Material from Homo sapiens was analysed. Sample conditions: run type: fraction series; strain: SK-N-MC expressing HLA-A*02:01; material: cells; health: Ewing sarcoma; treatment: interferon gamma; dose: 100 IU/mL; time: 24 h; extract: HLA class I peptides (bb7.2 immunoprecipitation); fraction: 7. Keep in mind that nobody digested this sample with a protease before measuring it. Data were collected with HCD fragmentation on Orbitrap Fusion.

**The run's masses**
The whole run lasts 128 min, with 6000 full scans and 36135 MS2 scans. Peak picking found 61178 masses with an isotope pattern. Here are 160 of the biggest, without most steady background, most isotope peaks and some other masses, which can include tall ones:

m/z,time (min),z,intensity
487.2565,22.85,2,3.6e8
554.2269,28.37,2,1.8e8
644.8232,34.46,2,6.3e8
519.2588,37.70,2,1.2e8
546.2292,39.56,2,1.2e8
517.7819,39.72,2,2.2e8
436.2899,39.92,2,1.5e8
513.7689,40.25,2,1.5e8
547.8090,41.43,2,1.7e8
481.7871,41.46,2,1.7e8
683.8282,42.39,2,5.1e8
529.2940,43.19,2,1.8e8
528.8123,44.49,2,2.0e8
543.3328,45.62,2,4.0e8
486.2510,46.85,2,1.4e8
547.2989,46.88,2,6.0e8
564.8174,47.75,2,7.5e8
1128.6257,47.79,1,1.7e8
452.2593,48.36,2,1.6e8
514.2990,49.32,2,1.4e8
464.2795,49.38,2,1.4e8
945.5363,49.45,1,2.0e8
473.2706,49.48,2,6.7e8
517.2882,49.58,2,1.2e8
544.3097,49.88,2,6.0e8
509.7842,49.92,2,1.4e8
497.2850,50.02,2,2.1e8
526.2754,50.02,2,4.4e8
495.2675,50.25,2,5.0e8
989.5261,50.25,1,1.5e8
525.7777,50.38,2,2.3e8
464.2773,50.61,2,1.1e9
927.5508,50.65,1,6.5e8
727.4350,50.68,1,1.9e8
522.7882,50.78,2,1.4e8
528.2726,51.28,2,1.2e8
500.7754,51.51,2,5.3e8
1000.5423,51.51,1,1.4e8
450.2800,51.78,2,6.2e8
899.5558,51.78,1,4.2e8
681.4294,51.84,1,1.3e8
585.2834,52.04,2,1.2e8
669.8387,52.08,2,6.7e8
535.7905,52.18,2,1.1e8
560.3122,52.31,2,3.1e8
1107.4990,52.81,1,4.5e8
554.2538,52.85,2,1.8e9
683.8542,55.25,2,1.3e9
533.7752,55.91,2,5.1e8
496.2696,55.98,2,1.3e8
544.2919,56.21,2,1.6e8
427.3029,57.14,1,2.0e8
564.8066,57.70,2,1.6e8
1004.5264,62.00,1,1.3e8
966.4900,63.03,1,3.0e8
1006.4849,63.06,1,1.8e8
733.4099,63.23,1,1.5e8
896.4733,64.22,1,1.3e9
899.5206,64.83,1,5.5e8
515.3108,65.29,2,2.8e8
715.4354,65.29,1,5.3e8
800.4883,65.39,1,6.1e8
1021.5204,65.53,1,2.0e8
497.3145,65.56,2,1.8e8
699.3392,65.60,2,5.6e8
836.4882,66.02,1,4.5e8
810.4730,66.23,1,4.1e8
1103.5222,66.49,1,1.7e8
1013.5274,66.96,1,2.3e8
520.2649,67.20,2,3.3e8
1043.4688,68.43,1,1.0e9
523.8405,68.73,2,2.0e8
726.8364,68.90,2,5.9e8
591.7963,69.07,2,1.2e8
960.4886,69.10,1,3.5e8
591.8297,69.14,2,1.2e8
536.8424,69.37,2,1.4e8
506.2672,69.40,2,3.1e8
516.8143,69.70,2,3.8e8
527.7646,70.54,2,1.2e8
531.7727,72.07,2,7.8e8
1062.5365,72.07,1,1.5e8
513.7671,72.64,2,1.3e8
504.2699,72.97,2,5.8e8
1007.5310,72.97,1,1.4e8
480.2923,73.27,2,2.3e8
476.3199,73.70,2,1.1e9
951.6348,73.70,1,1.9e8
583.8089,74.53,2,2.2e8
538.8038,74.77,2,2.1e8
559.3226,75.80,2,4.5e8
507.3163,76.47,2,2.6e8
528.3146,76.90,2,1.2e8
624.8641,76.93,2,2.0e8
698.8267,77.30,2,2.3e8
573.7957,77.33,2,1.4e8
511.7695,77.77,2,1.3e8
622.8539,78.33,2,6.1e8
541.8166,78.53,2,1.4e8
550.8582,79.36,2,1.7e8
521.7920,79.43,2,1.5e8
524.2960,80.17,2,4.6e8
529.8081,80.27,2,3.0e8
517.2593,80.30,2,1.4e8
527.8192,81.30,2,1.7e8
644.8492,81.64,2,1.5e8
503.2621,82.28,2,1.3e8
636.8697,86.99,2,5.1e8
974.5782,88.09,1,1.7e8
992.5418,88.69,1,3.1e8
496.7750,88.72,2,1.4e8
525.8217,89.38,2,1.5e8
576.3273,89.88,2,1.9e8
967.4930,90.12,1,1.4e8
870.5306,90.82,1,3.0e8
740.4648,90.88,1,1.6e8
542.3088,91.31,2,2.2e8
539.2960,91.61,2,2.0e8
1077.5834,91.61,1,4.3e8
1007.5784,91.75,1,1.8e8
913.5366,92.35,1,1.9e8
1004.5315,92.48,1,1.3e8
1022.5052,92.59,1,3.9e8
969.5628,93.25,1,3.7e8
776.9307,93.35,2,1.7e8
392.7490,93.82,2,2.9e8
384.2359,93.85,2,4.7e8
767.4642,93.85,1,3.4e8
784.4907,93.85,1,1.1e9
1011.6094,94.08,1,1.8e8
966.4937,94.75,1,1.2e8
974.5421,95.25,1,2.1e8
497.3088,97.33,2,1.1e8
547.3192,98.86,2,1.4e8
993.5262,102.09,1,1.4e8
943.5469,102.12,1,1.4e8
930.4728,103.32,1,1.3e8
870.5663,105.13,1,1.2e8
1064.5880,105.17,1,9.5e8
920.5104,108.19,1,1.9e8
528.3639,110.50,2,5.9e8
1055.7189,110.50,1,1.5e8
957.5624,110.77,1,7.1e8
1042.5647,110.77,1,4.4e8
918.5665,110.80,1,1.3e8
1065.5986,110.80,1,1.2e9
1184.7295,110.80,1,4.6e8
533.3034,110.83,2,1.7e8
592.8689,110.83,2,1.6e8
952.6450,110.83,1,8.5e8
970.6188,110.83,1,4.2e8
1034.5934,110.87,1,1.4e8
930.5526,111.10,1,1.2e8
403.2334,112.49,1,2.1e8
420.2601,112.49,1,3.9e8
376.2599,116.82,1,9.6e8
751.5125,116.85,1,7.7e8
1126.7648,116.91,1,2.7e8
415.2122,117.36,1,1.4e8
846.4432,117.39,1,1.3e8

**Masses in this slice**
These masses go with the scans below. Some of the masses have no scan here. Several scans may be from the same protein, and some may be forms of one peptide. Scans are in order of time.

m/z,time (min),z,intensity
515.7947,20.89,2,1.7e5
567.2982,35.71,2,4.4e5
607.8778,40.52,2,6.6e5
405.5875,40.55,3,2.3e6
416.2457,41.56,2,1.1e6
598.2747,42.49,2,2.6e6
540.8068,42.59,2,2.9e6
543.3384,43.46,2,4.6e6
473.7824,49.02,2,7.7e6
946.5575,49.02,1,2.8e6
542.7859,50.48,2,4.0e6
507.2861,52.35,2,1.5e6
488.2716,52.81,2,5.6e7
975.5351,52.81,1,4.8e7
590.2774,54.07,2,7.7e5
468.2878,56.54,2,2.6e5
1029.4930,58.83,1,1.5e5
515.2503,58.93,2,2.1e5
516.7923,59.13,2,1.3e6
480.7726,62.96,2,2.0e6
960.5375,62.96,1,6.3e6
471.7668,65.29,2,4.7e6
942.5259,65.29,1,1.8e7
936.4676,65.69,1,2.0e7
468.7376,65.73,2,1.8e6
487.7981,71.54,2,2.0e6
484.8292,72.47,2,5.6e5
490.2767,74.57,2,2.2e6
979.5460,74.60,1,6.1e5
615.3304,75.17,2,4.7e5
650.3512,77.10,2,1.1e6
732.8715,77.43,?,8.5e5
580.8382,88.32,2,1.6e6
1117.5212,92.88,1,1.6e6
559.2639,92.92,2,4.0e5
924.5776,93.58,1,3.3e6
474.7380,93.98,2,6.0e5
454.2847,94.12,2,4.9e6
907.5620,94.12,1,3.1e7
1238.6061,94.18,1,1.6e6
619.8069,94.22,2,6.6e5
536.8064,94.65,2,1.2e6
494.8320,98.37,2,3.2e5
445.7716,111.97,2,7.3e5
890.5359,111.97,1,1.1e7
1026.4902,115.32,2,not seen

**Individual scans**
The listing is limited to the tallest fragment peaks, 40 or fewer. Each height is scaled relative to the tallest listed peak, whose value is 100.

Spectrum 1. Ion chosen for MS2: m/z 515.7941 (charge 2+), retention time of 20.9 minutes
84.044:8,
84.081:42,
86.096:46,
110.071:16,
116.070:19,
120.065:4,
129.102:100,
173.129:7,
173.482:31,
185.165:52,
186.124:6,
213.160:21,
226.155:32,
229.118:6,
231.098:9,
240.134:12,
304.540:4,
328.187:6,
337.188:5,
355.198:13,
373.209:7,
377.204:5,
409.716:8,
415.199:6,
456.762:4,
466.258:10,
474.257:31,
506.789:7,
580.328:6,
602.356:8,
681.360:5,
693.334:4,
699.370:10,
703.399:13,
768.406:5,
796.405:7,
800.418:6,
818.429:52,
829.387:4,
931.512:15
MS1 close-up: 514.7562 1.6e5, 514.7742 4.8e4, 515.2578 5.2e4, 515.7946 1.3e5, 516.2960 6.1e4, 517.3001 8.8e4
Annotated peaks: y1 = 120.065; y3 = 377.204; y4 = 474.257; y5 = 602.356; y6 = 703.399; y7 = 818.429; y7++ = 409.716; y8 = 931.512; y8++ = 466.258; b2 = 213.160; b3 = 328.187; y2-H2O = 231.098; y4-NH3++ = 229.118; y7-H2O = 800.418; a2 = 185.165; parent-H2O++ = 506.789; KP internal = 226.155; PKE-H2O internal = 337.188; PKE internal = 355.198; imm E-H2O = 84.044; imm K-NH3 = 84.081; imm L/I = 86.096
Ranked matches:
1. VLDTKPKET 99%
Protein: Chloride channel CLIC-like protein 1 (CLCC1, Q96S66)

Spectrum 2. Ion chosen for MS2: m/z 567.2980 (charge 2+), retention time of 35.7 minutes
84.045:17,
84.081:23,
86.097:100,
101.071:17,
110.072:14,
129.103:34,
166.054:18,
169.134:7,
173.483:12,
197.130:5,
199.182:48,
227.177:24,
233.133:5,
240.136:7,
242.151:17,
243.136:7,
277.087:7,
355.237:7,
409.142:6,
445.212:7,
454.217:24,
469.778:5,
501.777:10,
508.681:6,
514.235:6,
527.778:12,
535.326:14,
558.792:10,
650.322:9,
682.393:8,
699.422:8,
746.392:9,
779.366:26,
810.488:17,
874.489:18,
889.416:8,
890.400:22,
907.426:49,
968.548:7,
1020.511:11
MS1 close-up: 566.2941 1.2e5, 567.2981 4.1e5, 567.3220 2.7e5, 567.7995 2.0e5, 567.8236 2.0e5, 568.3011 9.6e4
Annotated peaks: y1 = 166.054; y3 = 409.142; y5 = 650.322; y6 = 779.366; y7 = 907.426; y7++ = 454.217; y8 = 1020.511; b2 = 227.177; b3 = 355.237; b8 = 968.548; y2-H2O = 277.087; y7-H2O = 889.416; y7-NH3 = 890.400; y7-H2O++ = 445.212; a2 = 199.182; parent-NH3++ = 558.792; LQ internal = 242.151; imm E-H2O = 84.045; imm K-NH3 = 84.081; imm L/I = 86.097; imm Q = 101.071
Ranked matches:
1. ILQEKLNEM[+15.9949] 99%
Protein: Myomegalin (PDE4DIP, Q5VU43)

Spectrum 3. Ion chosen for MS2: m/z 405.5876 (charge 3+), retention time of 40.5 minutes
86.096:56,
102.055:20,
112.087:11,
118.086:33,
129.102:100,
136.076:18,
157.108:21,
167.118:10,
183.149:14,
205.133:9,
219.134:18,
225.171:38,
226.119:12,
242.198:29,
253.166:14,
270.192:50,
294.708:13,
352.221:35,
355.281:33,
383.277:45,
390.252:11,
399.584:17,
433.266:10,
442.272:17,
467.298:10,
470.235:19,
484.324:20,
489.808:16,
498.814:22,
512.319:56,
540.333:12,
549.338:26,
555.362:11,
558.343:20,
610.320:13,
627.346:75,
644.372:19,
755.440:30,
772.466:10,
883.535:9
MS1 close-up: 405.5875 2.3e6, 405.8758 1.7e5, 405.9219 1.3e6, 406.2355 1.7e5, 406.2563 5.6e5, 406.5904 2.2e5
Annotated peaks: y1 = 118.086; y2 = 219.134; y5++ = 294.708; y6++ = 352.221; b2 = 270.192; b3 = 383.277; b4 = 512.319; b5 = 627.346; b6 = 755.440; b7 = 883.535; b7++ = 442.272; b8++ = 498.814; b9++ = 549.338; b2-NH3 = 253.166; b5-NH3 = 610.320; b7-H2O++ = 433.266; b8-H2O++ = 489.808; b9-H2O++ = 540.333; a2 = 242.198; a3 = 355.281; a4 = 484.324; parent-H2O+++ = 399.584; imm L/I = 86.096; imm E = 102.055; imm R-NH3 = 112.087
Ranked matches:
1. RLLEDKKITV 99%
Protein: Mucosa-associated lymphoid tissue lymphoma translocation protein 1 (MALT1, Q9UDY8)

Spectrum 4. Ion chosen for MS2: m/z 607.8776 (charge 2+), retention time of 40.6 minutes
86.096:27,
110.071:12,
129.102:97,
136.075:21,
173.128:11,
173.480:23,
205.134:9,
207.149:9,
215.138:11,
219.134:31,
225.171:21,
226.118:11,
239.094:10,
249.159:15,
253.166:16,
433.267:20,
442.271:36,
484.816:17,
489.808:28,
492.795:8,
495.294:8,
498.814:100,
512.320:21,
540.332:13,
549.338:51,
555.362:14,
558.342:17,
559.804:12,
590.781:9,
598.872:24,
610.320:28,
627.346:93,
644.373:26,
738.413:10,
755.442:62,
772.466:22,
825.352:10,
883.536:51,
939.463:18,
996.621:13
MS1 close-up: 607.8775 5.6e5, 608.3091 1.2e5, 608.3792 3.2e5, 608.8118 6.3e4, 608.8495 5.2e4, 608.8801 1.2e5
The same neutral mass as scan 3, at another charge and at about the same time. Recurring here: that scan's b4, b5, b6, b7, b7++, b8++, b9++ and y2.
Annotated peaks: y2 = 219.134; b4 = 512.320; b5 = 627.346; b6 = 755.442; b7 = 883.536; b7++ = 442.271; b8 = 996.621; b8++ = 498.814; b9++ = 549.338; b2-NH3 = 253.166; b4-NH3 = 495.294; b5-NH3 = 610.320; b6-NH3 = 738.413; b7-H2O++ = 433.267; b8-H2O++ = 489.808; b9-H2O++ = 540.332; parent-H2O++ = 598.872; IT internal = 215.138; imm L/I = 86.096
Ranked matches:
1. RLLEDKKITV 99%
Protein: Mucosa-associated lymphoid tissue lymphoma translocation protein 1 (MALT1, Q9UDY8)

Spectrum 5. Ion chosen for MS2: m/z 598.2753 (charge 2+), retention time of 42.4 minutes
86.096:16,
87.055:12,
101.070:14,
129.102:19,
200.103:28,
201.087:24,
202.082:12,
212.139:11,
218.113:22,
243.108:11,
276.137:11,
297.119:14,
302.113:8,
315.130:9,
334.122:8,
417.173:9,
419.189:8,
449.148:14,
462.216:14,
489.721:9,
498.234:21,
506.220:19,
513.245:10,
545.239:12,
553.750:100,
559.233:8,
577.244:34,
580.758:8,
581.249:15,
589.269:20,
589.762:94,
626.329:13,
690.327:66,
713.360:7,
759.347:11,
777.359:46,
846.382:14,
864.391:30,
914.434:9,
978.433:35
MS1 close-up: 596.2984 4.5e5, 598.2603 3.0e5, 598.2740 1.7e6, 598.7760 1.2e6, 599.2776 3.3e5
Annotated peaks: y2 = 218.113; y4 = 419.189; y5 = 506.220; b2 = 276.137; b3 = 462.216; b4 = 577.244; b5 = 690.327; b6 = 777.359; b7 = 864.391; b8 = 978.433; b8++ = 489.721; b9++ = 553.750; y2-H2O = 200.103; y2-NH3 = 201.087; y3-NH3 = 315.130; b2-CH4SO = 212.139; b4-CH4SO = 513.245; b4-H2O = 559.233; b5-CH4SO = 626.329; b6-CH4SO = 713.360; b6-H2O = 759.347; b7-H2O = 846.382; b8-CH4SO = 914.434; b9-NH3++ = 545.239; parent-H2O++ = 589.269; parent-NH3++ = 589.762; SN internal = 202.082; NQ internal = 243.108; WD internal = 302.113; M[+15.9949]W internal = 334.122; SSNQ internal = 417.173; M[+15.9949]WD internal = 449.148; imm L/I = 86.096; imm N = 87.055; imm Q = 101.070
Ranked matches:
1. KM[+15.9949]WDLSSNQA 99%
Protein: mRNA export factor RAE1 (RAE1, P78406)

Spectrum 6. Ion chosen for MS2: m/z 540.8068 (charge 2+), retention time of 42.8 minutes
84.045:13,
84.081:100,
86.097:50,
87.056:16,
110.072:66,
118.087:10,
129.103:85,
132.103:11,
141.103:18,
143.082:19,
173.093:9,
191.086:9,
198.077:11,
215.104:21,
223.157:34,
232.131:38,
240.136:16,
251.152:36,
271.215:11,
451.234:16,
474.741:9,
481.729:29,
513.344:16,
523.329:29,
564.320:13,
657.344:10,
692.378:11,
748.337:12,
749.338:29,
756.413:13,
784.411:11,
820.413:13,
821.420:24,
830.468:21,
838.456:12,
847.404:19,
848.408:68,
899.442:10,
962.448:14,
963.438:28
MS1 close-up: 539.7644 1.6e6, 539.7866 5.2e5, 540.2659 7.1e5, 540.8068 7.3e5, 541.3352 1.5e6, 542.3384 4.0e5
Annotated peaks: y1 = 132.103; y7 = 830.468; b2 = 251.152; b4 = 451.234; b5 = 564.320; b6 = 692.378; b7 = 821.420; a2 = 223.157; imm E-H2O = 84.045; imm K-NH3 = 84.081; imm L/I = 86.097; imm H = 110.072
Ranked matches:
1. HLAELQEKI 99%
Protein: Myomegalin (PDE4DIP, Q5VU43)

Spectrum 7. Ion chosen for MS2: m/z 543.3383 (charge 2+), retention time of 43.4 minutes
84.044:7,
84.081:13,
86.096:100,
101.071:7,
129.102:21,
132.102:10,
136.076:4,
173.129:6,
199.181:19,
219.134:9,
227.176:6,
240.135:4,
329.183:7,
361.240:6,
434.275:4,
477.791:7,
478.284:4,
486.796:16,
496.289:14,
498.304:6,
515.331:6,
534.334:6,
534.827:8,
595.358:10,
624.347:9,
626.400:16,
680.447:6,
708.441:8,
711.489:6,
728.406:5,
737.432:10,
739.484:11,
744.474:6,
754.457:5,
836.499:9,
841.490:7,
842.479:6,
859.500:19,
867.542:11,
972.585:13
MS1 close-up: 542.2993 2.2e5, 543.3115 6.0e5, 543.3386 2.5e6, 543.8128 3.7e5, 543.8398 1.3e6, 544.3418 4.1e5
Annotated peaks: y1 = 132.102; y2 = 219.134; y6 = 744.474; y7 = 859.500; y8 = 972.585; y8++ = 486.796; b2 = 227.176; b4 = 498.304; b5 = 626.400; b6 = 739.484; b7 = 867.542; b7++ = 434.275; b8++ = 477.791; y3-H2O = 329.183; y7-H2O = 841.490; y7-NH3 = 842.479; y8-NH3++ = 478.284; b6-H2O++ = 361.240; a2 = 199.181; a6 = 711.489; parent-H2O++ = 534.334; parent-NH3++ = 534.827; imm Q-NH3 = 84.044; imm K-NH3 = 84.081; imm L/I = 86.096; imm Q = 101.071
Ranked matches:
1. ILDRKIQSL 99%
Protein: Alanine--tRNA ligase, cytoplasmic (AARS1, P49588)

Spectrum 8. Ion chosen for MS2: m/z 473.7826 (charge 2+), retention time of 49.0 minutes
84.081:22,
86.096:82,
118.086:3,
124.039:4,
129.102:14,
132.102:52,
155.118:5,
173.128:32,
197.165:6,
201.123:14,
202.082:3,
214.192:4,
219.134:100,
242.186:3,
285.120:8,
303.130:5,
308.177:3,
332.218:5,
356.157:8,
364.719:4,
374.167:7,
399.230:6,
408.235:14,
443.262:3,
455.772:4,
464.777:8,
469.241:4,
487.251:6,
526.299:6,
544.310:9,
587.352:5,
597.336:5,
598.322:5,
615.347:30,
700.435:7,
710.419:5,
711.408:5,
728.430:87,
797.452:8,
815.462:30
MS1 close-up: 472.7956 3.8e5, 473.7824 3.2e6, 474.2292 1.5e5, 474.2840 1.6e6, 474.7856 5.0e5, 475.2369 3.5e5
Annotated peaks: y1 = 132.102; y2 = 219.134; y3 = 332.218; b2 = 242.186; b4 = 443.262; b5 = 544.310; b6 = 615.347; b6++ = 308.177; b7 = 728.430; b7++ = 364.719; b8 = 815.462; b8++ = 408.235; y2-H2O = 201.123; b5-H2O = 526.299; b6-H2O = 597.336; b6-NH3 = 598.322; b7-H2O = 710.419; b7-NH3 = 711.408; b8-H2O = 797.452; b8-H2O++ = 399.230; a2 = 214.192; a6 = 587.352; a7 = 700.435; parent-H2O++ = 464.777; SN internal = 202.082; SNT-H2O internal = 285.120; SNT internal = 303.130; SNTA internal = 374.167; imm K-NH3 = 84.081; imm L/I = 86.096
Ranked matches:
1. KISNTAISI 99%
Protein: Trifunctional purine biosynthetic protein adenosine-3 (GART, P22102)

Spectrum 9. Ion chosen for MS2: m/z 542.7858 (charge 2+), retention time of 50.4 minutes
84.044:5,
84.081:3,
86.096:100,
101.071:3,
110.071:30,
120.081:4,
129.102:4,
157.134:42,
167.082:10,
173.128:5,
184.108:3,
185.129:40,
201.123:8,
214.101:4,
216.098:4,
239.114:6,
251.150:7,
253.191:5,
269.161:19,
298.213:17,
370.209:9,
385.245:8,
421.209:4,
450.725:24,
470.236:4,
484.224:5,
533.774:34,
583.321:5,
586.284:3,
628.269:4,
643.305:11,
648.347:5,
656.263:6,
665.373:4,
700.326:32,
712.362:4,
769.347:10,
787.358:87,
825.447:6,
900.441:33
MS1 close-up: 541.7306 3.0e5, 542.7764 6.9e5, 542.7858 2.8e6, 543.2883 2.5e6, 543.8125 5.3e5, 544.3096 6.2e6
Annotated peaks: y2 = 269.161; y3 = 370.209; y5 = 586.284; y6 = 643.305; y7 = 700.326; y8 = 787.358; y9 = 900.441; y9++ = 450.725; b2 = 185.129; b3 = 298.213; b4 = 385.245; y2-H2O = 251.150; y8-H2O = 769.347; a2 = 157.134; IS-CO internal = 173.128; IS internal = 201.123; GGT internal = 216.098; TH internal = 239.114; imm L/I = 86.096; imm H = 110.071
Ranked matches:
1. ALISGGTDTHL 99%
Protein: U3 small nucleolar RNA-associated protein 4 homolog (UTP4, Q969X6)

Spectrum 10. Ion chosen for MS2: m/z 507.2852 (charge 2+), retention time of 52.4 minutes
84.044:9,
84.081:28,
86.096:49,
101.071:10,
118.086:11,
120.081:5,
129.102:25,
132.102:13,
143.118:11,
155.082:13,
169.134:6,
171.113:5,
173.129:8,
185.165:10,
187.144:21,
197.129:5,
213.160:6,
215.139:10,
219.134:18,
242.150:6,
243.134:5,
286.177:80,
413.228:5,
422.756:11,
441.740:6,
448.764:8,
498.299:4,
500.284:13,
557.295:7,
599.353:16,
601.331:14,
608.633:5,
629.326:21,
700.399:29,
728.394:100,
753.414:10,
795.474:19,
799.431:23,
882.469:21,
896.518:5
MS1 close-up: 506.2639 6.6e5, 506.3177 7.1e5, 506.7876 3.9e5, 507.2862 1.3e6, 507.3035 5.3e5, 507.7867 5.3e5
Annotated peaks: y1 = 132.102; y3 = 286.177; y7 = 799.431; b2 = 215.139; b4 = 500.284; b5 = 629.326; b6 = 728.394; b7++ = 413.228; b8 = 882.469; b8++ = 441.740; y2-H2O = 171.113; b2-H2O = 197.129; a2 = 187.144; a5 = 601.331; a6 = 700.399; PG internal = 155.082; LE internal = 243.134; imm E-H2O = 84.044; imm L/I = 86.096
Ranked matches:
1. TLEREVPGI 99%
Protein: Nck-associated protein 5-like (NCKAP5L, Q9HCH0)

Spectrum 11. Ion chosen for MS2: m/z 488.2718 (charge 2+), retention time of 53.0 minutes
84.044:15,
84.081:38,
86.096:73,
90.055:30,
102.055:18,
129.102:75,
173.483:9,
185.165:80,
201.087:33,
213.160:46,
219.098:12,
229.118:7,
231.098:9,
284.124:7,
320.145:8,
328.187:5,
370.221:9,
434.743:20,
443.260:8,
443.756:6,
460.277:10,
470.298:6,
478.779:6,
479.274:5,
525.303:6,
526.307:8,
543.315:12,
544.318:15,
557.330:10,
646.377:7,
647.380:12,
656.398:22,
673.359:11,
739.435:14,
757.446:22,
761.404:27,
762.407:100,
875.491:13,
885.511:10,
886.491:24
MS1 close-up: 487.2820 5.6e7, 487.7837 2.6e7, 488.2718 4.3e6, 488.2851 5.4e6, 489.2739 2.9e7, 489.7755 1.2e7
Annotated peaks: y1 = 90.055; y2 = 219.098; y3 = 320.145; b4 = 470.298; b5 = 557.330; b6 = 656.398; b7 = 757.446; b8 = 886.491; y2-H2O = 201.087; b7-H2O = 739.435; b7-H2O++ = 370.221; b8-H2O++ = 434.743; imm E-H2O = 84.044; imm K-NH3 = 84.081; imm L/I = 86.096; imm E = 102.055
Ranked matches:
1. KLDLSVTEA 90%
2. KEVVSLTEA 5%
Protein: Trifunctional purine biosynthetic protein adenosine-3 (GART, P22102)
Likely interfering peptide: VLDSVKLEA (2+), giving b2 = 213.160; b3 = 328.187; y4 = 460.277; y6 = 646.377; y7 = 761.404

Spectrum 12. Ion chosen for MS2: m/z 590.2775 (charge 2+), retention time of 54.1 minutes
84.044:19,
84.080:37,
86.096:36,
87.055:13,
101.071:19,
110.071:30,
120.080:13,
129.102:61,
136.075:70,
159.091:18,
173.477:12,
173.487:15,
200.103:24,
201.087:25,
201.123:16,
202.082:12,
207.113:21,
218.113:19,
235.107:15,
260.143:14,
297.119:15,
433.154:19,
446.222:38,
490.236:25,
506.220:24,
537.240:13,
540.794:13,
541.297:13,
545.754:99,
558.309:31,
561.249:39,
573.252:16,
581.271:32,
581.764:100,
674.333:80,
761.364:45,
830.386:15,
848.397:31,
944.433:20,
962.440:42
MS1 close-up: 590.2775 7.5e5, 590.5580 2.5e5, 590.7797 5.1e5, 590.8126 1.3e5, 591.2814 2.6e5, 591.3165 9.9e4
Against scan 5, the neutral mass is about 16.00 Da lighter. The peaks in common include scan 5's y2 and y5. Shifted by that mass: scan 5's b2 to 260.143, b3 to 446.222, b4 to 561.249, b5 to 674.333, b6 to 761.364.
Annotated peaks: y2 = 218.113; y5 = 506.220; b2 = 260.143; b3 = 446.222; b4 = 561.249; b5 = 674.333; b6 = 761.364; b7 = 848.397; b8 = 962.440; b9++ = 545.754; y2-H2O = 200.103; y2-NH3 = 201.087; b7-H2O = 830.386; b8-H2O = 944.433; b9-NH3++ = 537.240; parent-H2O++ = 581.271; parent-NH3++ = 581.764; LS internal = 201.123; SN internal = 202.082; MWD internal = 433.154; imm Q-NH3 = 84.044; imm K-NH3 = 84.080; imm L/I = 86.096; imm N = 87.055; imm Q = 101.071; imm W = 159.091
Ranked matches:
1. KMWDLSSNQA 99%
Protein: mRNA export factor RAE1 (RAE1, P78406)

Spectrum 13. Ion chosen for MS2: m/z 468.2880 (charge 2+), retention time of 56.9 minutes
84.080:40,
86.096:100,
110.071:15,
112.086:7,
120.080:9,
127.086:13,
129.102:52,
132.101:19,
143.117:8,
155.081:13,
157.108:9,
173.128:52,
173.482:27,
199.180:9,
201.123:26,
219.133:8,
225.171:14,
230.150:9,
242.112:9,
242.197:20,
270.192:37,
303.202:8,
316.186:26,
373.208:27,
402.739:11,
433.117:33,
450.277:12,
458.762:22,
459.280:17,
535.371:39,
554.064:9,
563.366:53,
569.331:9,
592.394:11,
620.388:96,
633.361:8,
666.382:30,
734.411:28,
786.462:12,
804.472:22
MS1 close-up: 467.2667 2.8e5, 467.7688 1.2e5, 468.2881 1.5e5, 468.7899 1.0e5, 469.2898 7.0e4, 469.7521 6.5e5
Annotated peaks: y1 = 132.101; y2 = 219.133; y3 = 316.186; y4 = 373.208; y6 = 569.331; y7 = 666.382; b2 = 270.192; b5 = 563.366; b6 = 620.388; b8 = 804.472; b8++ = 402.739; y2-H2O = 201.123; b8-H2O = 786.462; a2 = 242.197; a5 = 535.371; a6 = 592.394; parent-H2O++ = 459.280; GP-CO internal = 127.086; GP internal = 155.081; GPS internal = 242.112; imm L/I = 86.096; imm R-NH3 = 112.086
Ranked matches:
1. RIPPVGPSI 99%
Protein: Arrestin domain-containing protein 2 (ARRDC2, Q8TBH0)

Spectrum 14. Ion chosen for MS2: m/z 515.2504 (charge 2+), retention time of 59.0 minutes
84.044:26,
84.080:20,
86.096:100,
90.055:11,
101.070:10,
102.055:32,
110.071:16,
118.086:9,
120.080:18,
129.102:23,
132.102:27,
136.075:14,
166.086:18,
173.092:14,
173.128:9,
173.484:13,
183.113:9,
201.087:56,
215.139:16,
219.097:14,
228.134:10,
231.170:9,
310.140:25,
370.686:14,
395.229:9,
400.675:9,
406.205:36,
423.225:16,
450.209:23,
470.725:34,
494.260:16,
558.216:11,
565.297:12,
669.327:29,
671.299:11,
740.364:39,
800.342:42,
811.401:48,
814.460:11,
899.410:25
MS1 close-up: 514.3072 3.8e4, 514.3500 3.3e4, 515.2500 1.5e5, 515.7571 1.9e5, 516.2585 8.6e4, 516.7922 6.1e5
Annotated peaks: y1 = 90.055; y2 = 219.097; b6 = 669.327; b7 = 740.364; b8 = 811.401; y2-H2O = 201.087; b2-CH4SO = 183.113; PPD internal = 310.140; PPDI internal = 423.225; PPDIA internal = 494.260; PPDIAA internal = 565.297; imm E-H2O = 84.044; imm L/I = 86.096; imm E = 102.055
Ranked matches:
1. VM[+15.9949]PPDIAAEA 90%
Protein: E3 ubiquitin-protein ligase HUWE1 (HUWE1, Q7Z6Z7)

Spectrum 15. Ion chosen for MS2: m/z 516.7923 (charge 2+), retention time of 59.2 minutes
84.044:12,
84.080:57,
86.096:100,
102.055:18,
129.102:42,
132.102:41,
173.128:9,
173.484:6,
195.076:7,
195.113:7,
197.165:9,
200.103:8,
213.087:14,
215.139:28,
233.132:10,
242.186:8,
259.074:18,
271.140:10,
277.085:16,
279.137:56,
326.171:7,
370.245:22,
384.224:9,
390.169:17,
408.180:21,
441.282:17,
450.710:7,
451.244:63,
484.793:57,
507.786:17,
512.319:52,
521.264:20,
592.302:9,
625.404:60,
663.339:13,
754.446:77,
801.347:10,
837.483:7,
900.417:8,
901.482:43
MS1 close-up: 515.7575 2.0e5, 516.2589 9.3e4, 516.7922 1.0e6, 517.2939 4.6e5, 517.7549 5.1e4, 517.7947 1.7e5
Annotated peaks: y1 = 132.102; y2 = 279.137; y3 = 408.180; y4 = 521.264; y5 = 592.302; y6 = 663.339; b2 = 242.186; b3 = 370.245; b4 = 441.282; b5 = 512.319; b6 = 625.404; b7 = 754.446; b8 = 901.482; b8++ = 451.244; y2-CH4SO = 215.139; y3-H2O = 390.169; b8-CH4SO = 837.483; parent-CH4SO++ = 484.793; parent-H2O++ = 507.786; QA internal = 200.103; EM[+15.9949]-H2O internal = 259.074; QAA internal = 271.140; EM[+15.9949] internal = 277.085; LQAA internal = 384.224; imm E-H2O = 84.044; imm K-NH3 = 84.080; imm L/I = 86.096; imm E = 102.055
Ranked matches:
1. KLQAALEM[+15.9949]L 99%
Protein: Tripartite motif-containing protein 5 (TRIM5, Q9C035)

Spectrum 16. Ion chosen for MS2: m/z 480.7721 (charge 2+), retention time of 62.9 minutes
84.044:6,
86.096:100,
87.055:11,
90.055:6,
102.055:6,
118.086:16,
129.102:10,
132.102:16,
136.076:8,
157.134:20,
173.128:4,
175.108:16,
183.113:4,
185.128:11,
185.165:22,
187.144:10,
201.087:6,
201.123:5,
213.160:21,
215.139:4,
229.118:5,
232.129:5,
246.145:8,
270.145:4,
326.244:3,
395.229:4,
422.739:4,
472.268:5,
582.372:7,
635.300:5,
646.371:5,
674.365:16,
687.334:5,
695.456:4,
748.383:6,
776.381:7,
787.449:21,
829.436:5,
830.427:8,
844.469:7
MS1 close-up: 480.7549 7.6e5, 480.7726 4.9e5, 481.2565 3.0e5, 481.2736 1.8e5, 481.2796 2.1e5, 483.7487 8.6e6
Annotated peaks: y1 = 132.102; y2 = 246.145; y7 = 635.300; y8 = 748.383; b2 = 213.160; b3 = 326.244; b9 = 829.436; y2-NH3 = 229.118; a2 = 185.165; IS-CO internal = 173.128; IS-H2O internal = 183.113; IS internal = 201.123; imm L/I = 86.096; imm N = 87.055
Ranked matches:
1. VLISGTGSNL 90%
Protein: Trifunctional purine biosynthetic protein adenosine-3 (GART, P22102)

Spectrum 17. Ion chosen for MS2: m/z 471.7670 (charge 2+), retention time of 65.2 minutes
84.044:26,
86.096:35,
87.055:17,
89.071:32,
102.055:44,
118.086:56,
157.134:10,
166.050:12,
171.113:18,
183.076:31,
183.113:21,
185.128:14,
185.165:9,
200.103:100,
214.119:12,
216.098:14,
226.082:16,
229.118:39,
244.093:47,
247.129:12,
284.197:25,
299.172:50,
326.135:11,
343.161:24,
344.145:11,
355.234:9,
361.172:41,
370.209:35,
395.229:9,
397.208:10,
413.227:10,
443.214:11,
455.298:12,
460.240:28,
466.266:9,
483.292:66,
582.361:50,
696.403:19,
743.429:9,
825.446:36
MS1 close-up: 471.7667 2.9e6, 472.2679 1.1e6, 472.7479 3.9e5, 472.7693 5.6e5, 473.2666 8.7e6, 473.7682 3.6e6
Annotated peaks: y1 = 118.086; y2 = 247.129; y3 = 361.172; y4 = 460.240; y7 = 743.429; b2 = 200.103; b3 = 299.172; b4 = 370.209; b5 = 483.292; b6 = 582.361; b7 = 696.403; b8 = 825.446; y2-H2O = 229.118; y3-H2O = 343.161; y3-NH3 = 344.145; y4-NH3 = 443.214; b2-NH3 = 183.076; b5-NH3 = 466.266; a5 = 455.298; AL-CO internal = 157.134; VA internal = 171.113; AL internal = 185.128; VN internal = 214.119; NE-CO internal = 216.098; NE-H2O internal = 226.082; NE internal = 244.093; VAL internal = 284.197; imm E-H2O = 84.044; imm L/I = 86.096; imm N = 87.055; imm E = 102.055
Ranked matches:
1. AQVALVNEV 99%
Protein: E3 ubiquitin-protein ligase HUWE1 (HUWE1, Q7Z6Z7)

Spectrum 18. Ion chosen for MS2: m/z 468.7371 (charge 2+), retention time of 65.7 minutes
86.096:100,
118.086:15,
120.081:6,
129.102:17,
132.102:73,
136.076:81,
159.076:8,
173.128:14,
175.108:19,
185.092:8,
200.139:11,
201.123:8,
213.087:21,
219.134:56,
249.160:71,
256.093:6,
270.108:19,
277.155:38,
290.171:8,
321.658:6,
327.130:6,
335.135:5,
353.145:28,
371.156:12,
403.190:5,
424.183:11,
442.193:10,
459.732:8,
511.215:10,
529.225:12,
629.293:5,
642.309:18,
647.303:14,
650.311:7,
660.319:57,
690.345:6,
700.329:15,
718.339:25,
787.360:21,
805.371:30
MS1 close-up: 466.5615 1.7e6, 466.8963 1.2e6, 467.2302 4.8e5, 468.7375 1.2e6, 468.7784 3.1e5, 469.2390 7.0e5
Annotated peaks: y1 = 132.102; y2 = 219.134; y3 = 290.171; y7 = 660.319; b2 = 277.155; b6 = 647.303; b7 = 718.339; b8 = 805.371; y2-H2O = 201.123; y7-H2O = 642.309; b6-H2O = 629.293; b7-H2O = 700.329; b8-H2O = 787.360; a2 = 249.160; a7 = 690.345; parent-H2O++ = 459.732; GT internal = 159.076; PD-CO internal = 185.092; PD internal = 213.087; PDG internal = 270.108; PDGT internal = 371.156; PDGTA internal = 442.193; PDGTAS internal = 529.225; imm L/I = 86.096; imm Y = 136.076
Ranked matches:
1. YLPDGTASL 85%
Protein: Regulator of G-protein signaling 14 (RGS14, O43566)

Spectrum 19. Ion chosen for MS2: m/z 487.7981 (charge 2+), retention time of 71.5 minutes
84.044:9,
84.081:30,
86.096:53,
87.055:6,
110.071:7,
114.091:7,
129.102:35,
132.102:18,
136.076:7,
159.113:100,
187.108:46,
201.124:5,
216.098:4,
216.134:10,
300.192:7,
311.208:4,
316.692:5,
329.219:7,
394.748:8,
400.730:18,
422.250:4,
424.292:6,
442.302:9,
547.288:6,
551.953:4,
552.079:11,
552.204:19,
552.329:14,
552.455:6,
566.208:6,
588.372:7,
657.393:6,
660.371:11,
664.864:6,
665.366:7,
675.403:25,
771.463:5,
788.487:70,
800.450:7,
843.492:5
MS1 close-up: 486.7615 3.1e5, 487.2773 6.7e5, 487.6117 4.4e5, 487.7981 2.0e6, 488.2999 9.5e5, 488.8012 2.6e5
Annotated peaks: y1 = 132.102; y5 = 588.372; y6 = 675.403; y7 = 788.487; y7++ = 394.748; b2 = 187.108; b3 = 300.192; b8 = 843.492; b8++ = 422.250; y1-H2O = 114.091; y6-H2O = 657.393; y7-NH3 = 771.463; a2 = 159.113; LS internal = 201.124; SQ internal = 216.098; SK internal = 216.134; LSK-H2O internal = 311.208; LSK internal = 329.219; LSKL internal = 442.302; imm Q-NH3 = 84.044; imm K-NH3 = 84.081; imm L/I = 86.096
Ranked matches:
1. SVLSKLSQL 99%
Protein: E3 ubiquitin-protein ligase HUWE1 (HUWE1, Q7Z6Z7)

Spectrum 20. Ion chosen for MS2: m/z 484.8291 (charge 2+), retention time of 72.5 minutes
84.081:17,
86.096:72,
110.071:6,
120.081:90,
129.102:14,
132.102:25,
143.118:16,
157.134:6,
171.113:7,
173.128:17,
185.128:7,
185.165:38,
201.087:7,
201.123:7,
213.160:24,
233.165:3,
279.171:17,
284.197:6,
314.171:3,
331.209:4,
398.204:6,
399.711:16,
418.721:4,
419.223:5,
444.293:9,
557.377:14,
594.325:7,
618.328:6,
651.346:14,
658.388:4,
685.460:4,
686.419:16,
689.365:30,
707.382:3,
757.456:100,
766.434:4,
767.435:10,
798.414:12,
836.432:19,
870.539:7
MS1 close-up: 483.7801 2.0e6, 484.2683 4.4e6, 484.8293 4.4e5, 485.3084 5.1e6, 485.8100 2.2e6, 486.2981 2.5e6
Annotated peaks: y6 = 685.460; b2 = 185.128; b3 = 284.197; a2 = 157.134; imm K-NH3 = 84.081; imm L/I = 86.096
Ranked matches:
1. ALVLVLNKV 40%
Protein: Guanine nucleotide-binding protein-like 1 (GNL1, P36915), if the peptide is right

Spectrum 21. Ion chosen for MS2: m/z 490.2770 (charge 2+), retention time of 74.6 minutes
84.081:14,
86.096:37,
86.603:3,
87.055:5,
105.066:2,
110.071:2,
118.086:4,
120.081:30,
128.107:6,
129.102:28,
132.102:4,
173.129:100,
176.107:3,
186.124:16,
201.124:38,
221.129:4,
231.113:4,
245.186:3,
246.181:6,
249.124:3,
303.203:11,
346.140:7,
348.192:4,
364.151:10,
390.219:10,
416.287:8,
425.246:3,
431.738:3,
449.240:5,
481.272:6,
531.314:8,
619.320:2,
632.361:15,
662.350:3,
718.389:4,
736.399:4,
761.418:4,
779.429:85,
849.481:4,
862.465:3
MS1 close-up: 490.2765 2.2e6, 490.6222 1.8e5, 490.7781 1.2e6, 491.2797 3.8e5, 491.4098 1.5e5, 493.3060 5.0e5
Annotated peaks: y1 = 118.086; y2 = 246.181; y3 = 303.203; y4 = 416.287; y5 = 531.314; y6 = 632.361; y7 = 779.429; y7++ = 390.219; b2 = 201.124; b3 = 348.192; b4 = 449.240; b8 = 862.465; b8++ = 431.738; y7-H2O = 761.418; a2 = 173.129; parent-H2O++ = 481.272; GK internal = 186.124; FT-CO internal = 221.129; FT-H2O internal = 231.113; FT internal = 249.124; FTD-H2O internal = 346.140; FTD internal = 364.151; imm K-NH3 = 84.081; imm L/I = 86.096; imm F = 120.081
Ranked matches:
1. SIFTDIGKV 99%
Protein: Nuclear pore complex protein Nup160 (NUP160, Q12769)

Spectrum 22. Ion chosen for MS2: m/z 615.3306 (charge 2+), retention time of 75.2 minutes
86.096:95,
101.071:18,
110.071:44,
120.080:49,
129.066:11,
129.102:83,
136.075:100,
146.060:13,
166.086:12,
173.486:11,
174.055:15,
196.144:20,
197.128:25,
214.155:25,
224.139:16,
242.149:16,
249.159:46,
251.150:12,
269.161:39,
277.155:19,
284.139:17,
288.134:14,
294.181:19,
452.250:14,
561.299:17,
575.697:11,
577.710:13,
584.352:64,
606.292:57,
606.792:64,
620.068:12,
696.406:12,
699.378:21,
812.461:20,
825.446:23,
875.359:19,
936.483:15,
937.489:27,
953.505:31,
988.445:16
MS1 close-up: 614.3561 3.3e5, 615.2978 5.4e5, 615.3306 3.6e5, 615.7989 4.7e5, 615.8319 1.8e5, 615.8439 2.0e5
Annotated peaks: y2 = 269.161; y6 = 696.406; y7 = 825.446; y8 = 953.505; b2 = 277.155; y2-H2O = 251.150; y8-NH3 = 936.483; a2 = 249.159; imm L/I = 86.096; imm Q = 101.071; imm H = 110.071; imm Y = 136.075
Ranked matches:
1. YLQENSLLHL 90%
Protein: Reticulon-4 receptor-like 2 (RTN4RL2, Q86UN3)

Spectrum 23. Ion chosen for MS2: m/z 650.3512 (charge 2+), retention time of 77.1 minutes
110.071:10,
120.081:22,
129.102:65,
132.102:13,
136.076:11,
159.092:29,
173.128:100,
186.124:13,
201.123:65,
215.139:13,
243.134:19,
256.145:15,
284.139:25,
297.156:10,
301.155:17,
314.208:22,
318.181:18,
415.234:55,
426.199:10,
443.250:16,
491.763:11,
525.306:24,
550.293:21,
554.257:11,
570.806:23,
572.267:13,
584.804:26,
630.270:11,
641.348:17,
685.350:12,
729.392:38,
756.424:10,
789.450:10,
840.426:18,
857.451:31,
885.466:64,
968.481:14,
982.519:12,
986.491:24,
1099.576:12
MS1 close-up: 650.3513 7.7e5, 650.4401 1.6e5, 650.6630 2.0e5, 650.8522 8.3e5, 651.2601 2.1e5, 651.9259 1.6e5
Annotated peaks: y1 = 132.102; y2 = 318.181; y3 = 415.234; y6 = 729.392; y7 = 857.451; y8 = 986.491; y9 = 1099.576; y9++ = 550.293; b2 = 201.123; b3 = 314.208; b4 = 443.250; b7 = 756.424; b8 = 885.466; b9 = 982.519; b9++ = 491.763; b10++ = 584.804; y7-NH3 = 840.426; y8-H2O = 968.481; a2 = 173.128; parent-H2O++ = 641.348; GK internal = 186.124; LE-CO internal = 215.139; LE internal = 243.134; PW-CO internal = 256.145; PW internal = 284.139; imm W = 159.092
Ranked matches:
1. SLLEQGKEPWL 99%
Protein: Zinc finger protein 140 (ZNF140, P52738)

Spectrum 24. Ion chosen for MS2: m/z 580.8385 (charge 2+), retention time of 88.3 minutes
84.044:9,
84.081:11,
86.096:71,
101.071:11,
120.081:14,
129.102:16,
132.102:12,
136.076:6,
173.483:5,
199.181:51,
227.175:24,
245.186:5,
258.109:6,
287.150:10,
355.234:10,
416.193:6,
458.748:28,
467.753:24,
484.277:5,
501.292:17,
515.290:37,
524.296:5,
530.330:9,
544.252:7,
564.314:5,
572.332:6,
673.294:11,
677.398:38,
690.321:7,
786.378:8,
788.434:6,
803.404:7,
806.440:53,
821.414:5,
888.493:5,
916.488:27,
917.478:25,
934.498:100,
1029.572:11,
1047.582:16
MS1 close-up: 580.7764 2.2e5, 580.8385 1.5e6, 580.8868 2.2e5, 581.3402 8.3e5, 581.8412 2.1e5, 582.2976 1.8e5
Annotated peaks: y1 = 132.102; y2 = 245.186; y4 = 530.330; y5 = 677.398; y6 = 806.440; y7 = 934.498; y7++ = 467.753; y8 = 1047.582; y8++ = 524.296; b2 = 227.175; b3 = 355.234; b4 = 484.277; b7 = 916.488; b7++ = 458.748; b8 = 1029.572; b8++ = 515.290; y6-H2O = 788.434; y7-NH3 = 917.478; a2 = 199.181; a7 = 888.493; QE internal = 258.109; imm E-H2O = 84.044; imm L/I = 86.096; imm Q = 101.071; imm F = 120.081
Ranked matches:
1. LLQEFRELL 99%
Protein: Myomegalin (PDE4DIP, Q5VU43)

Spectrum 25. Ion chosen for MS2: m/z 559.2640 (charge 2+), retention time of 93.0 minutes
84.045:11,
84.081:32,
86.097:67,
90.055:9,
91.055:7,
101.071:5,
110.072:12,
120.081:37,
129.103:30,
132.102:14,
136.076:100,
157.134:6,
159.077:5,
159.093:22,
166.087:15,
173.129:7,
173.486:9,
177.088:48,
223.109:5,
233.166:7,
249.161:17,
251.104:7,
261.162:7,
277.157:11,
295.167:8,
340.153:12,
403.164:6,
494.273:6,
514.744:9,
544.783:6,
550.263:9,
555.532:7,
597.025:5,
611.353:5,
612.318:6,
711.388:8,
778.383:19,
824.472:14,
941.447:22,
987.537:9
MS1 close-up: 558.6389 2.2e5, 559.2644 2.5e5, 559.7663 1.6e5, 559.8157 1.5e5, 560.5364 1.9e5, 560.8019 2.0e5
Annotated peaks: y1 = 90.055; y2 = 177.088; y3 = 340.153; b2 = 277.157; b6 = 778.383; b7 = 941.447; y2-H2O = 159.077; a2 = 249.161; parent-H2O++ = 550.263; YS-CO internal = 223.109; YS internal = 251.104; WTD internal = 403.164; imm L/I = 86.097; imm Y = 136.076; imm W = 159.093
Ranked matches:
1. YLWTDVYSA 98%
Protein: Protein-arginine deiminase type-2 (PADI2, Q9Y2J8)

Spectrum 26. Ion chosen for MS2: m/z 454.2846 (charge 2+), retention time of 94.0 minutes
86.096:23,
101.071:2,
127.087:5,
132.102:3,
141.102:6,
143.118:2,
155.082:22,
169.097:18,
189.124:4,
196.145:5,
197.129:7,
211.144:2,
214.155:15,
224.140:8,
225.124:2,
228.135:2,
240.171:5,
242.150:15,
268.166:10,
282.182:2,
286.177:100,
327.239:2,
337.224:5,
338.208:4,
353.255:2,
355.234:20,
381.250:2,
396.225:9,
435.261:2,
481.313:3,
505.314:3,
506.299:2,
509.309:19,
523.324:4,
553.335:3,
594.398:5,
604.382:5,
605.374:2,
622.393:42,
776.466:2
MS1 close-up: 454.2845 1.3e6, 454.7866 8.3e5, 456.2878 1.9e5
Annotated peaks: y1 = 132.102; y2 = 189.124; y3 = 286.177; y6 = 553.335; b2 = 242.150; b3 = 355.234; b5 = 523.324; b6 = 622.393; b8 = 776.466; y3-H2O = 268.166; b2-H2O = 224.140; b2-NH3 = 225.124; b3-H2O = 337.224; b3-NH3 = 338.208; b4-NH3 = 435.261; b5-H2O = 505.314; b5-NH3 = 506.299; b6-H2O = 604.382; a1 = 101.071; a2 = 214.155; a3 = 327.239; a6 = 594.398; PG-CO internal = 127.087; PA-CO internal = 141.102; PG internal = 155.082; PA internal = 169.097; VP internal = 197.129; IP internal = 211.144; IPA internal = 282.182; IPAV internal = 381.250; imm L/I = 86.096
Ranked matches:
1. QLIPAVPGI 99%
Protein: Nuclear pore complex protein Nup160 (NUP160, Q12769)

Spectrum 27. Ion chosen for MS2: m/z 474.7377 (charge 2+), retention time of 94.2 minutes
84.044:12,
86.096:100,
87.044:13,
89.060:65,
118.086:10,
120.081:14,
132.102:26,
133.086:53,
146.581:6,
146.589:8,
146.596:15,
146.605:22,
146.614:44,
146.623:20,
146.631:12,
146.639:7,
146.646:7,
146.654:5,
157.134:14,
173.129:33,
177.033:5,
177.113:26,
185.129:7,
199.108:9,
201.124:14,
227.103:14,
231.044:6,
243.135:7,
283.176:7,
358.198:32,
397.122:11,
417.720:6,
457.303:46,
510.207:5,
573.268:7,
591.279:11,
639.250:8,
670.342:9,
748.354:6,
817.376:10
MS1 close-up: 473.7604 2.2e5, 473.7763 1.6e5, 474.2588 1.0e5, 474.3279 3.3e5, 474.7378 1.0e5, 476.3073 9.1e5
Annotated peaks: y1 = 132.102; y3 = 358.198; y7 = 748.354; b2 = 201.124; b6 = 591.279; b8 = 817.376; y2-H2O = 243.135; b6-H2O = 573.268; a2 = 173.129; imm E-H2O = 84.044; imm L/I = 86.096; imm F = 120.081
Ranked matches:
1. SLGDAFPEL 50%
Protein: Alanine--tRNA ligase, cytoplasmic (AARS1, P49588), if the peptide is right

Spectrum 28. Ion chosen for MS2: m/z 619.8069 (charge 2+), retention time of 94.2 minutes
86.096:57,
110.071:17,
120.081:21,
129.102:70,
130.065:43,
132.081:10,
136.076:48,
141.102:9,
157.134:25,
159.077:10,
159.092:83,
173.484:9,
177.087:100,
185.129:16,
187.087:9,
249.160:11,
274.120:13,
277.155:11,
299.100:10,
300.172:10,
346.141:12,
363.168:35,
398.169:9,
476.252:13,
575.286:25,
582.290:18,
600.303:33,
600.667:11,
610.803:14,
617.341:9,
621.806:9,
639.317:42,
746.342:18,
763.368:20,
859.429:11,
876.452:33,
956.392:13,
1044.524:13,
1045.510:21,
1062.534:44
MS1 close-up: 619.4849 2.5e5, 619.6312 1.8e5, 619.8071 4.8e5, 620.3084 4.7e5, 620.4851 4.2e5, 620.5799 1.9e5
Annotated peaks: y2 = 177.087; y3 = 363.168; y4 = 476.252; y5 = 639.317; b2 = 185.129; b6 = 600.303; b7 = 763.368; b8 = 876.452; b9 = 1062.534; y2-H2O = 159.077; b6-H2O = 582.290; b7-NH3 = 746.342; b8-NH3 = 859.429; b9-H2O = 1044.524; b9-NH3 = 1045.510; a2 = 157.134; parent-H2O++ = 610.803; YL-CO internal = 249.160; WS internal = 274.120; YL internal = 277.155; LW internal = 300.172; imm L/I = 86.096; imm Y = 136.076; imm W = 159.092
Ranked matches:
1. ALDNSVYLWSA 99%
Protein: Cell division cycle protein 20 homolog (CDC20, Q12834)

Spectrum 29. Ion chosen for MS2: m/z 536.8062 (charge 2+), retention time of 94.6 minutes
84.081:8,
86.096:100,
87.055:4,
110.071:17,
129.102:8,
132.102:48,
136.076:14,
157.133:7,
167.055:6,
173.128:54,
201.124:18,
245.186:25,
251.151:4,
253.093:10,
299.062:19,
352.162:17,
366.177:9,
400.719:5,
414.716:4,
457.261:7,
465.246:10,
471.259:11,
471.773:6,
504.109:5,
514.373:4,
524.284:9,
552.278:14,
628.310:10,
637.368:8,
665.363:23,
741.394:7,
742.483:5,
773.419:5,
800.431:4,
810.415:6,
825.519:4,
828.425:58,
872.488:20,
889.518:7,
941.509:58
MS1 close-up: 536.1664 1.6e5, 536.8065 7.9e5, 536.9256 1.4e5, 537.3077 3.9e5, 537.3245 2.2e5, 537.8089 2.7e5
Annotated peaks: y1 = 132.102; y2 = 245.186; y6 = 773.419; y7 = 872.488; b2 = 201.124; b5 = 552.278; b6 = 665.363; b7 = 828.425; b7++ = 414.716; b8 = 941.509; b8++ = 471.259; b7-H2O = 810.415; a2 = 173.128; a5 = 524.284; a6 = 637.368; a7 = 800.431; HL internal = 251.151; DH internal = 253.093; VDH internal = 352.162; DHL internal = 366.177; LVDH internal = 465.246; imm L/I = 86.096; imm H = 110.071; imm Y = 136.076
Ranked matches:
1. SLVDHLYLL 99%
Protein: Nuclear pore complex protein Nup160 (NUP160, Q12769)

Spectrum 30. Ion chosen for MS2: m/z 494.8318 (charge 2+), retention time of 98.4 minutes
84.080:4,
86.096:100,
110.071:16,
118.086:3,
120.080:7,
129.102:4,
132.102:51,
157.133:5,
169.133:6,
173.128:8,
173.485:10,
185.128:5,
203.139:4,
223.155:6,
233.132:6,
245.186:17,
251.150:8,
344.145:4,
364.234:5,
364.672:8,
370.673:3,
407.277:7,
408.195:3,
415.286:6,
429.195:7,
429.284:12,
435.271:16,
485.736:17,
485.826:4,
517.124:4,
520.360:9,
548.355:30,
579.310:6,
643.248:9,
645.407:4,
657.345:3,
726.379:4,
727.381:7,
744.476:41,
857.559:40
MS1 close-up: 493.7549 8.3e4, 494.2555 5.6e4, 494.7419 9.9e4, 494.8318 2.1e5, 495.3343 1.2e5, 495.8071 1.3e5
Annotated peaks: y1 = 132.102; y2 = 245.186; b2 = 185.128; b4 = 435.271; b5 = 548.355; b6 = 645.407; b7 = 744.476; b8 = 857.559; b8++ = 429.284; a2 = 157.133; a4 = 407.277; a5 = 520.360; parent-H2O++ = 485.826; LH-CO internal = 223.155; LH internal = 251.150; LLH internal = 364.234; imm L/I = 86.096; imm H = 110.071
Ranked matches:
1. ALLHLPVLI 95%
Protein: Chloride channel CLIC-like protein 1 (CLCC1, Q96S66)

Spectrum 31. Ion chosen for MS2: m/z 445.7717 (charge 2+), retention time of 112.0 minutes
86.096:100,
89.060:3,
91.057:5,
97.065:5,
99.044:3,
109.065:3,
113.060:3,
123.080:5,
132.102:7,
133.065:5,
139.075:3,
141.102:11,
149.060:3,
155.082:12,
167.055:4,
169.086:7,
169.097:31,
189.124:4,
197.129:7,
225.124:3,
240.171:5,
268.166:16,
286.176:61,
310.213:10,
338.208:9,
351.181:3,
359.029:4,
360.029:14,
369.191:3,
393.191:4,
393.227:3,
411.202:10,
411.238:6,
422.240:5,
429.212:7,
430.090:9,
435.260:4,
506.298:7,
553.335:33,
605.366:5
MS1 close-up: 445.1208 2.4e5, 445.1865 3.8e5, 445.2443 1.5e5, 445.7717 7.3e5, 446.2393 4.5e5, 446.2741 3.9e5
Against scan 26, the neutral mass is about 17.03 Da lighter. Recurring here: that scan's y1, y2, y3 and y6. Moved by the same mass: that scan's b2 to 225.124, b3 to 338.208, b5 to 506.298, b6 to 605.366.
Annotated peaks: y1 = 132.102; y2 = 189.124; y3 = 286.176; y6 = 553.335; b2 = 225.124; b3 = 338.208; b4 = 435.260; b5 = 506.298; b6 = 605.366; y3-H2O = 268.166; a2 = 197.129; a3 = 310.213; PA-CO internal = 141.102; PG internal = 155.082; PA internal = 169.097; PAVPG internal = 422.240; imm L/I = 86.096
Ranked matches:
1. [-17.0265]-QLIPAVPGI 99%
Protein: Nuclear pore complex protein Nup160 (NUP160, Q12769)

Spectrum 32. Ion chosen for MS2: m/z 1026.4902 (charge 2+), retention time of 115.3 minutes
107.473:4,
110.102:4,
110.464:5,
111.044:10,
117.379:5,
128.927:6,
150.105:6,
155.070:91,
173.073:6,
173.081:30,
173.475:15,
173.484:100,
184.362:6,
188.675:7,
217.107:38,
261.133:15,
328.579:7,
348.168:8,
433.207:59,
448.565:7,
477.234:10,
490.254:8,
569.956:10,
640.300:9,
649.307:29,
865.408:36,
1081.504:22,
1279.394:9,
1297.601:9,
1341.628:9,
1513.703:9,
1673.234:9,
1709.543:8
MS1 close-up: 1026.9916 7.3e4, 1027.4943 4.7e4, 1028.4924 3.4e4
Annotated peaks: -
Ranked matches: none found

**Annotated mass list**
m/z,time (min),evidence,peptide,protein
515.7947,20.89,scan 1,VLDTKPKET,CLCC1
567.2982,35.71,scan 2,ILQEKLNEM[+15.9949],PDE4DIP
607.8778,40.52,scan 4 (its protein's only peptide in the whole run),RLLEDKKITV,MALT1 (rests on one peptide)
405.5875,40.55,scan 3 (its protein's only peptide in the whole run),RLLEDKKITV,MALT1 (rests on one peptide)
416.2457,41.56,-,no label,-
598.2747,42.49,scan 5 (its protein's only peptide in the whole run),KM[+15.9949]WDLSSNQA,RAE1 (rests on one peptide)
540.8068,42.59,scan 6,HLAELQEKI,PDE4DIP
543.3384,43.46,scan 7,ILDRKIQSL,AARS1
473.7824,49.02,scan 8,KISNTAISI,GART
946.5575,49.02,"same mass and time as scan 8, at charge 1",KISNTAISI,GART
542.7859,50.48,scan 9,ALISGGTDTHL,UTP4
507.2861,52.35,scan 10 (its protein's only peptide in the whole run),TLEREVPGI,NCKAP5L (rests on one peptide)
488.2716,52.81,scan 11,KLDLSVTEA,GART
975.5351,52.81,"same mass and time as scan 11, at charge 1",KLDLSVTEA,GART
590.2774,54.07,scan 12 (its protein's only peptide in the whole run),KMWDLSSNQA,RAE1 (rests on one peptide)
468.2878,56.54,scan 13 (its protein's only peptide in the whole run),RIPPVGPSI,ARRDC2 (rests on one peptide)
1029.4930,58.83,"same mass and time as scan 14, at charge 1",VM[+15.9949]PPDIAAEA,HUWE1
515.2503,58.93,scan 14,VM[+15.9949]PPDIAAEA,HUWE1
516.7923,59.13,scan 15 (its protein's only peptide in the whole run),KLQAALEM[+15.9949]L,TRIM5 (rests on one peptide)
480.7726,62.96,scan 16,VLISGTGSNL,GART
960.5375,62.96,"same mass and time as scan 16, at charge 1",VLISGTGSNL,GART
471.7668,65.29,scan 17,AQVALVNEV,HUWE1
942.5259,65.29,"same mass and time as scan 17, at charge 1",AQVALVNEV,HUWE1
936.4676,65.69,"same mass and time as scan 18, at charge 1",YLPDGTASL,RGS14
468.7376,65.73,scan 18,YLPDGTASL,RGS14
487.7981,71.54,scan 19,SVLSKLSQL,HUWE1
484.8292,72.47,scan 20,ALVLVLNKV (only a guess),"GNL1, if the peptide is right"
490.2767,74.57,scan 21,SIFTDIGKV,NUP160
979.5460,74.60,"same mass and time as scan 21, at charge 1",SIFTDIGKV,NUP160
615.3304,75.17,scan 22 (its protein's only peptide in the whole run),YLQENSLLHL,RTN4RL2 (rests on one peptide)
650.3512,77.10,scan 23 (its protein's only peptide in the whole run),SLLEQGKEPWL,ZNF140 (rests on one peptide)
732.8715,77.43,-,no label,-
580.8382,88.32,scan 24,LLQEFRELL,PDE4DIP
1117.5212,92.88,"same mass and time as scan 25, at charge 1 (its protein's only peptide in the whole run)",YLWTDVYSA,PADI2 (rests on one peptide)
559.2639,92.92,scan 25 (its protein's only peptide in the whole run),YLWTDVYSA,PADI2 (rests on one peptide)
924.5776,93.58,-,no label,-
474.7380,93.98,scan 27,SLGDAFPEL (uncertain),"AARS1, if the peptide is right"
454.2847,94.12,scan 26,QLIPAVPGI,NUP160
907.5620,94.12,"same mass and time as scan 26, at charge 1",QLIPAVPGI,NUP160
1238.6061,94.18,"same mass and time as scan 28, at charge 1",ALDNSVYLWSA,CDC20
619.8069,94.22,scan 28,ALDNSVYLWSA,CDC20
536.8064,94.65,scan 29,SLVDHLYLL,NUP160
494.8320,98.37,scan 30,ALLHLPVLI,CLCC1
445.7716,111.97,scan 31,[-17.0265]-QLIPAVPGI,NUP160
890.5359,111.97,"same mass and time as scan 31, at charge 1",[-17.0265]-QLIPAVPGI,NUP160
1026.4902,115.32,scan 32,no label,-

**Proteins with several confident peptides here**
- Scans 1 and 30: 2 peptides of Chloride channel CLIC-like protein 1 (CLCC1, Q96S66). These scans cover residues 332-340 and 466-474 of its 551 residues.
- Scans 2, 6 and 24: 3 peptides of Myomegalin (PDE4DIP, Q5VU43). These scans cover residues 240-248, 257-265 and 449-457 of its 2346 residues.
- Scans 8, 11 and 16: 3 peptides of Trifunctional purine biosynthetic protein adenosine-3 (GART, P22102). These scans cover residues 44-52, 542-550 and 812-821 of its 1010 residues.
- Scans 14, 17 and 19: 3 peptides of E3 ubiquitin-protein ligase HUWE1 (HUWE1, Q7Z6Z7). These scans cover residues 932-940, 2148-2156 and 3084-3093 of its 4374 residues.
- Scans 21, 26, 29 and 31: 3 peptides of Nuclear pore complex protein Nup160 (NUP160, Q12769). These scans cover residues 185-193, 202-210 and 572-580 of its 1436 residues.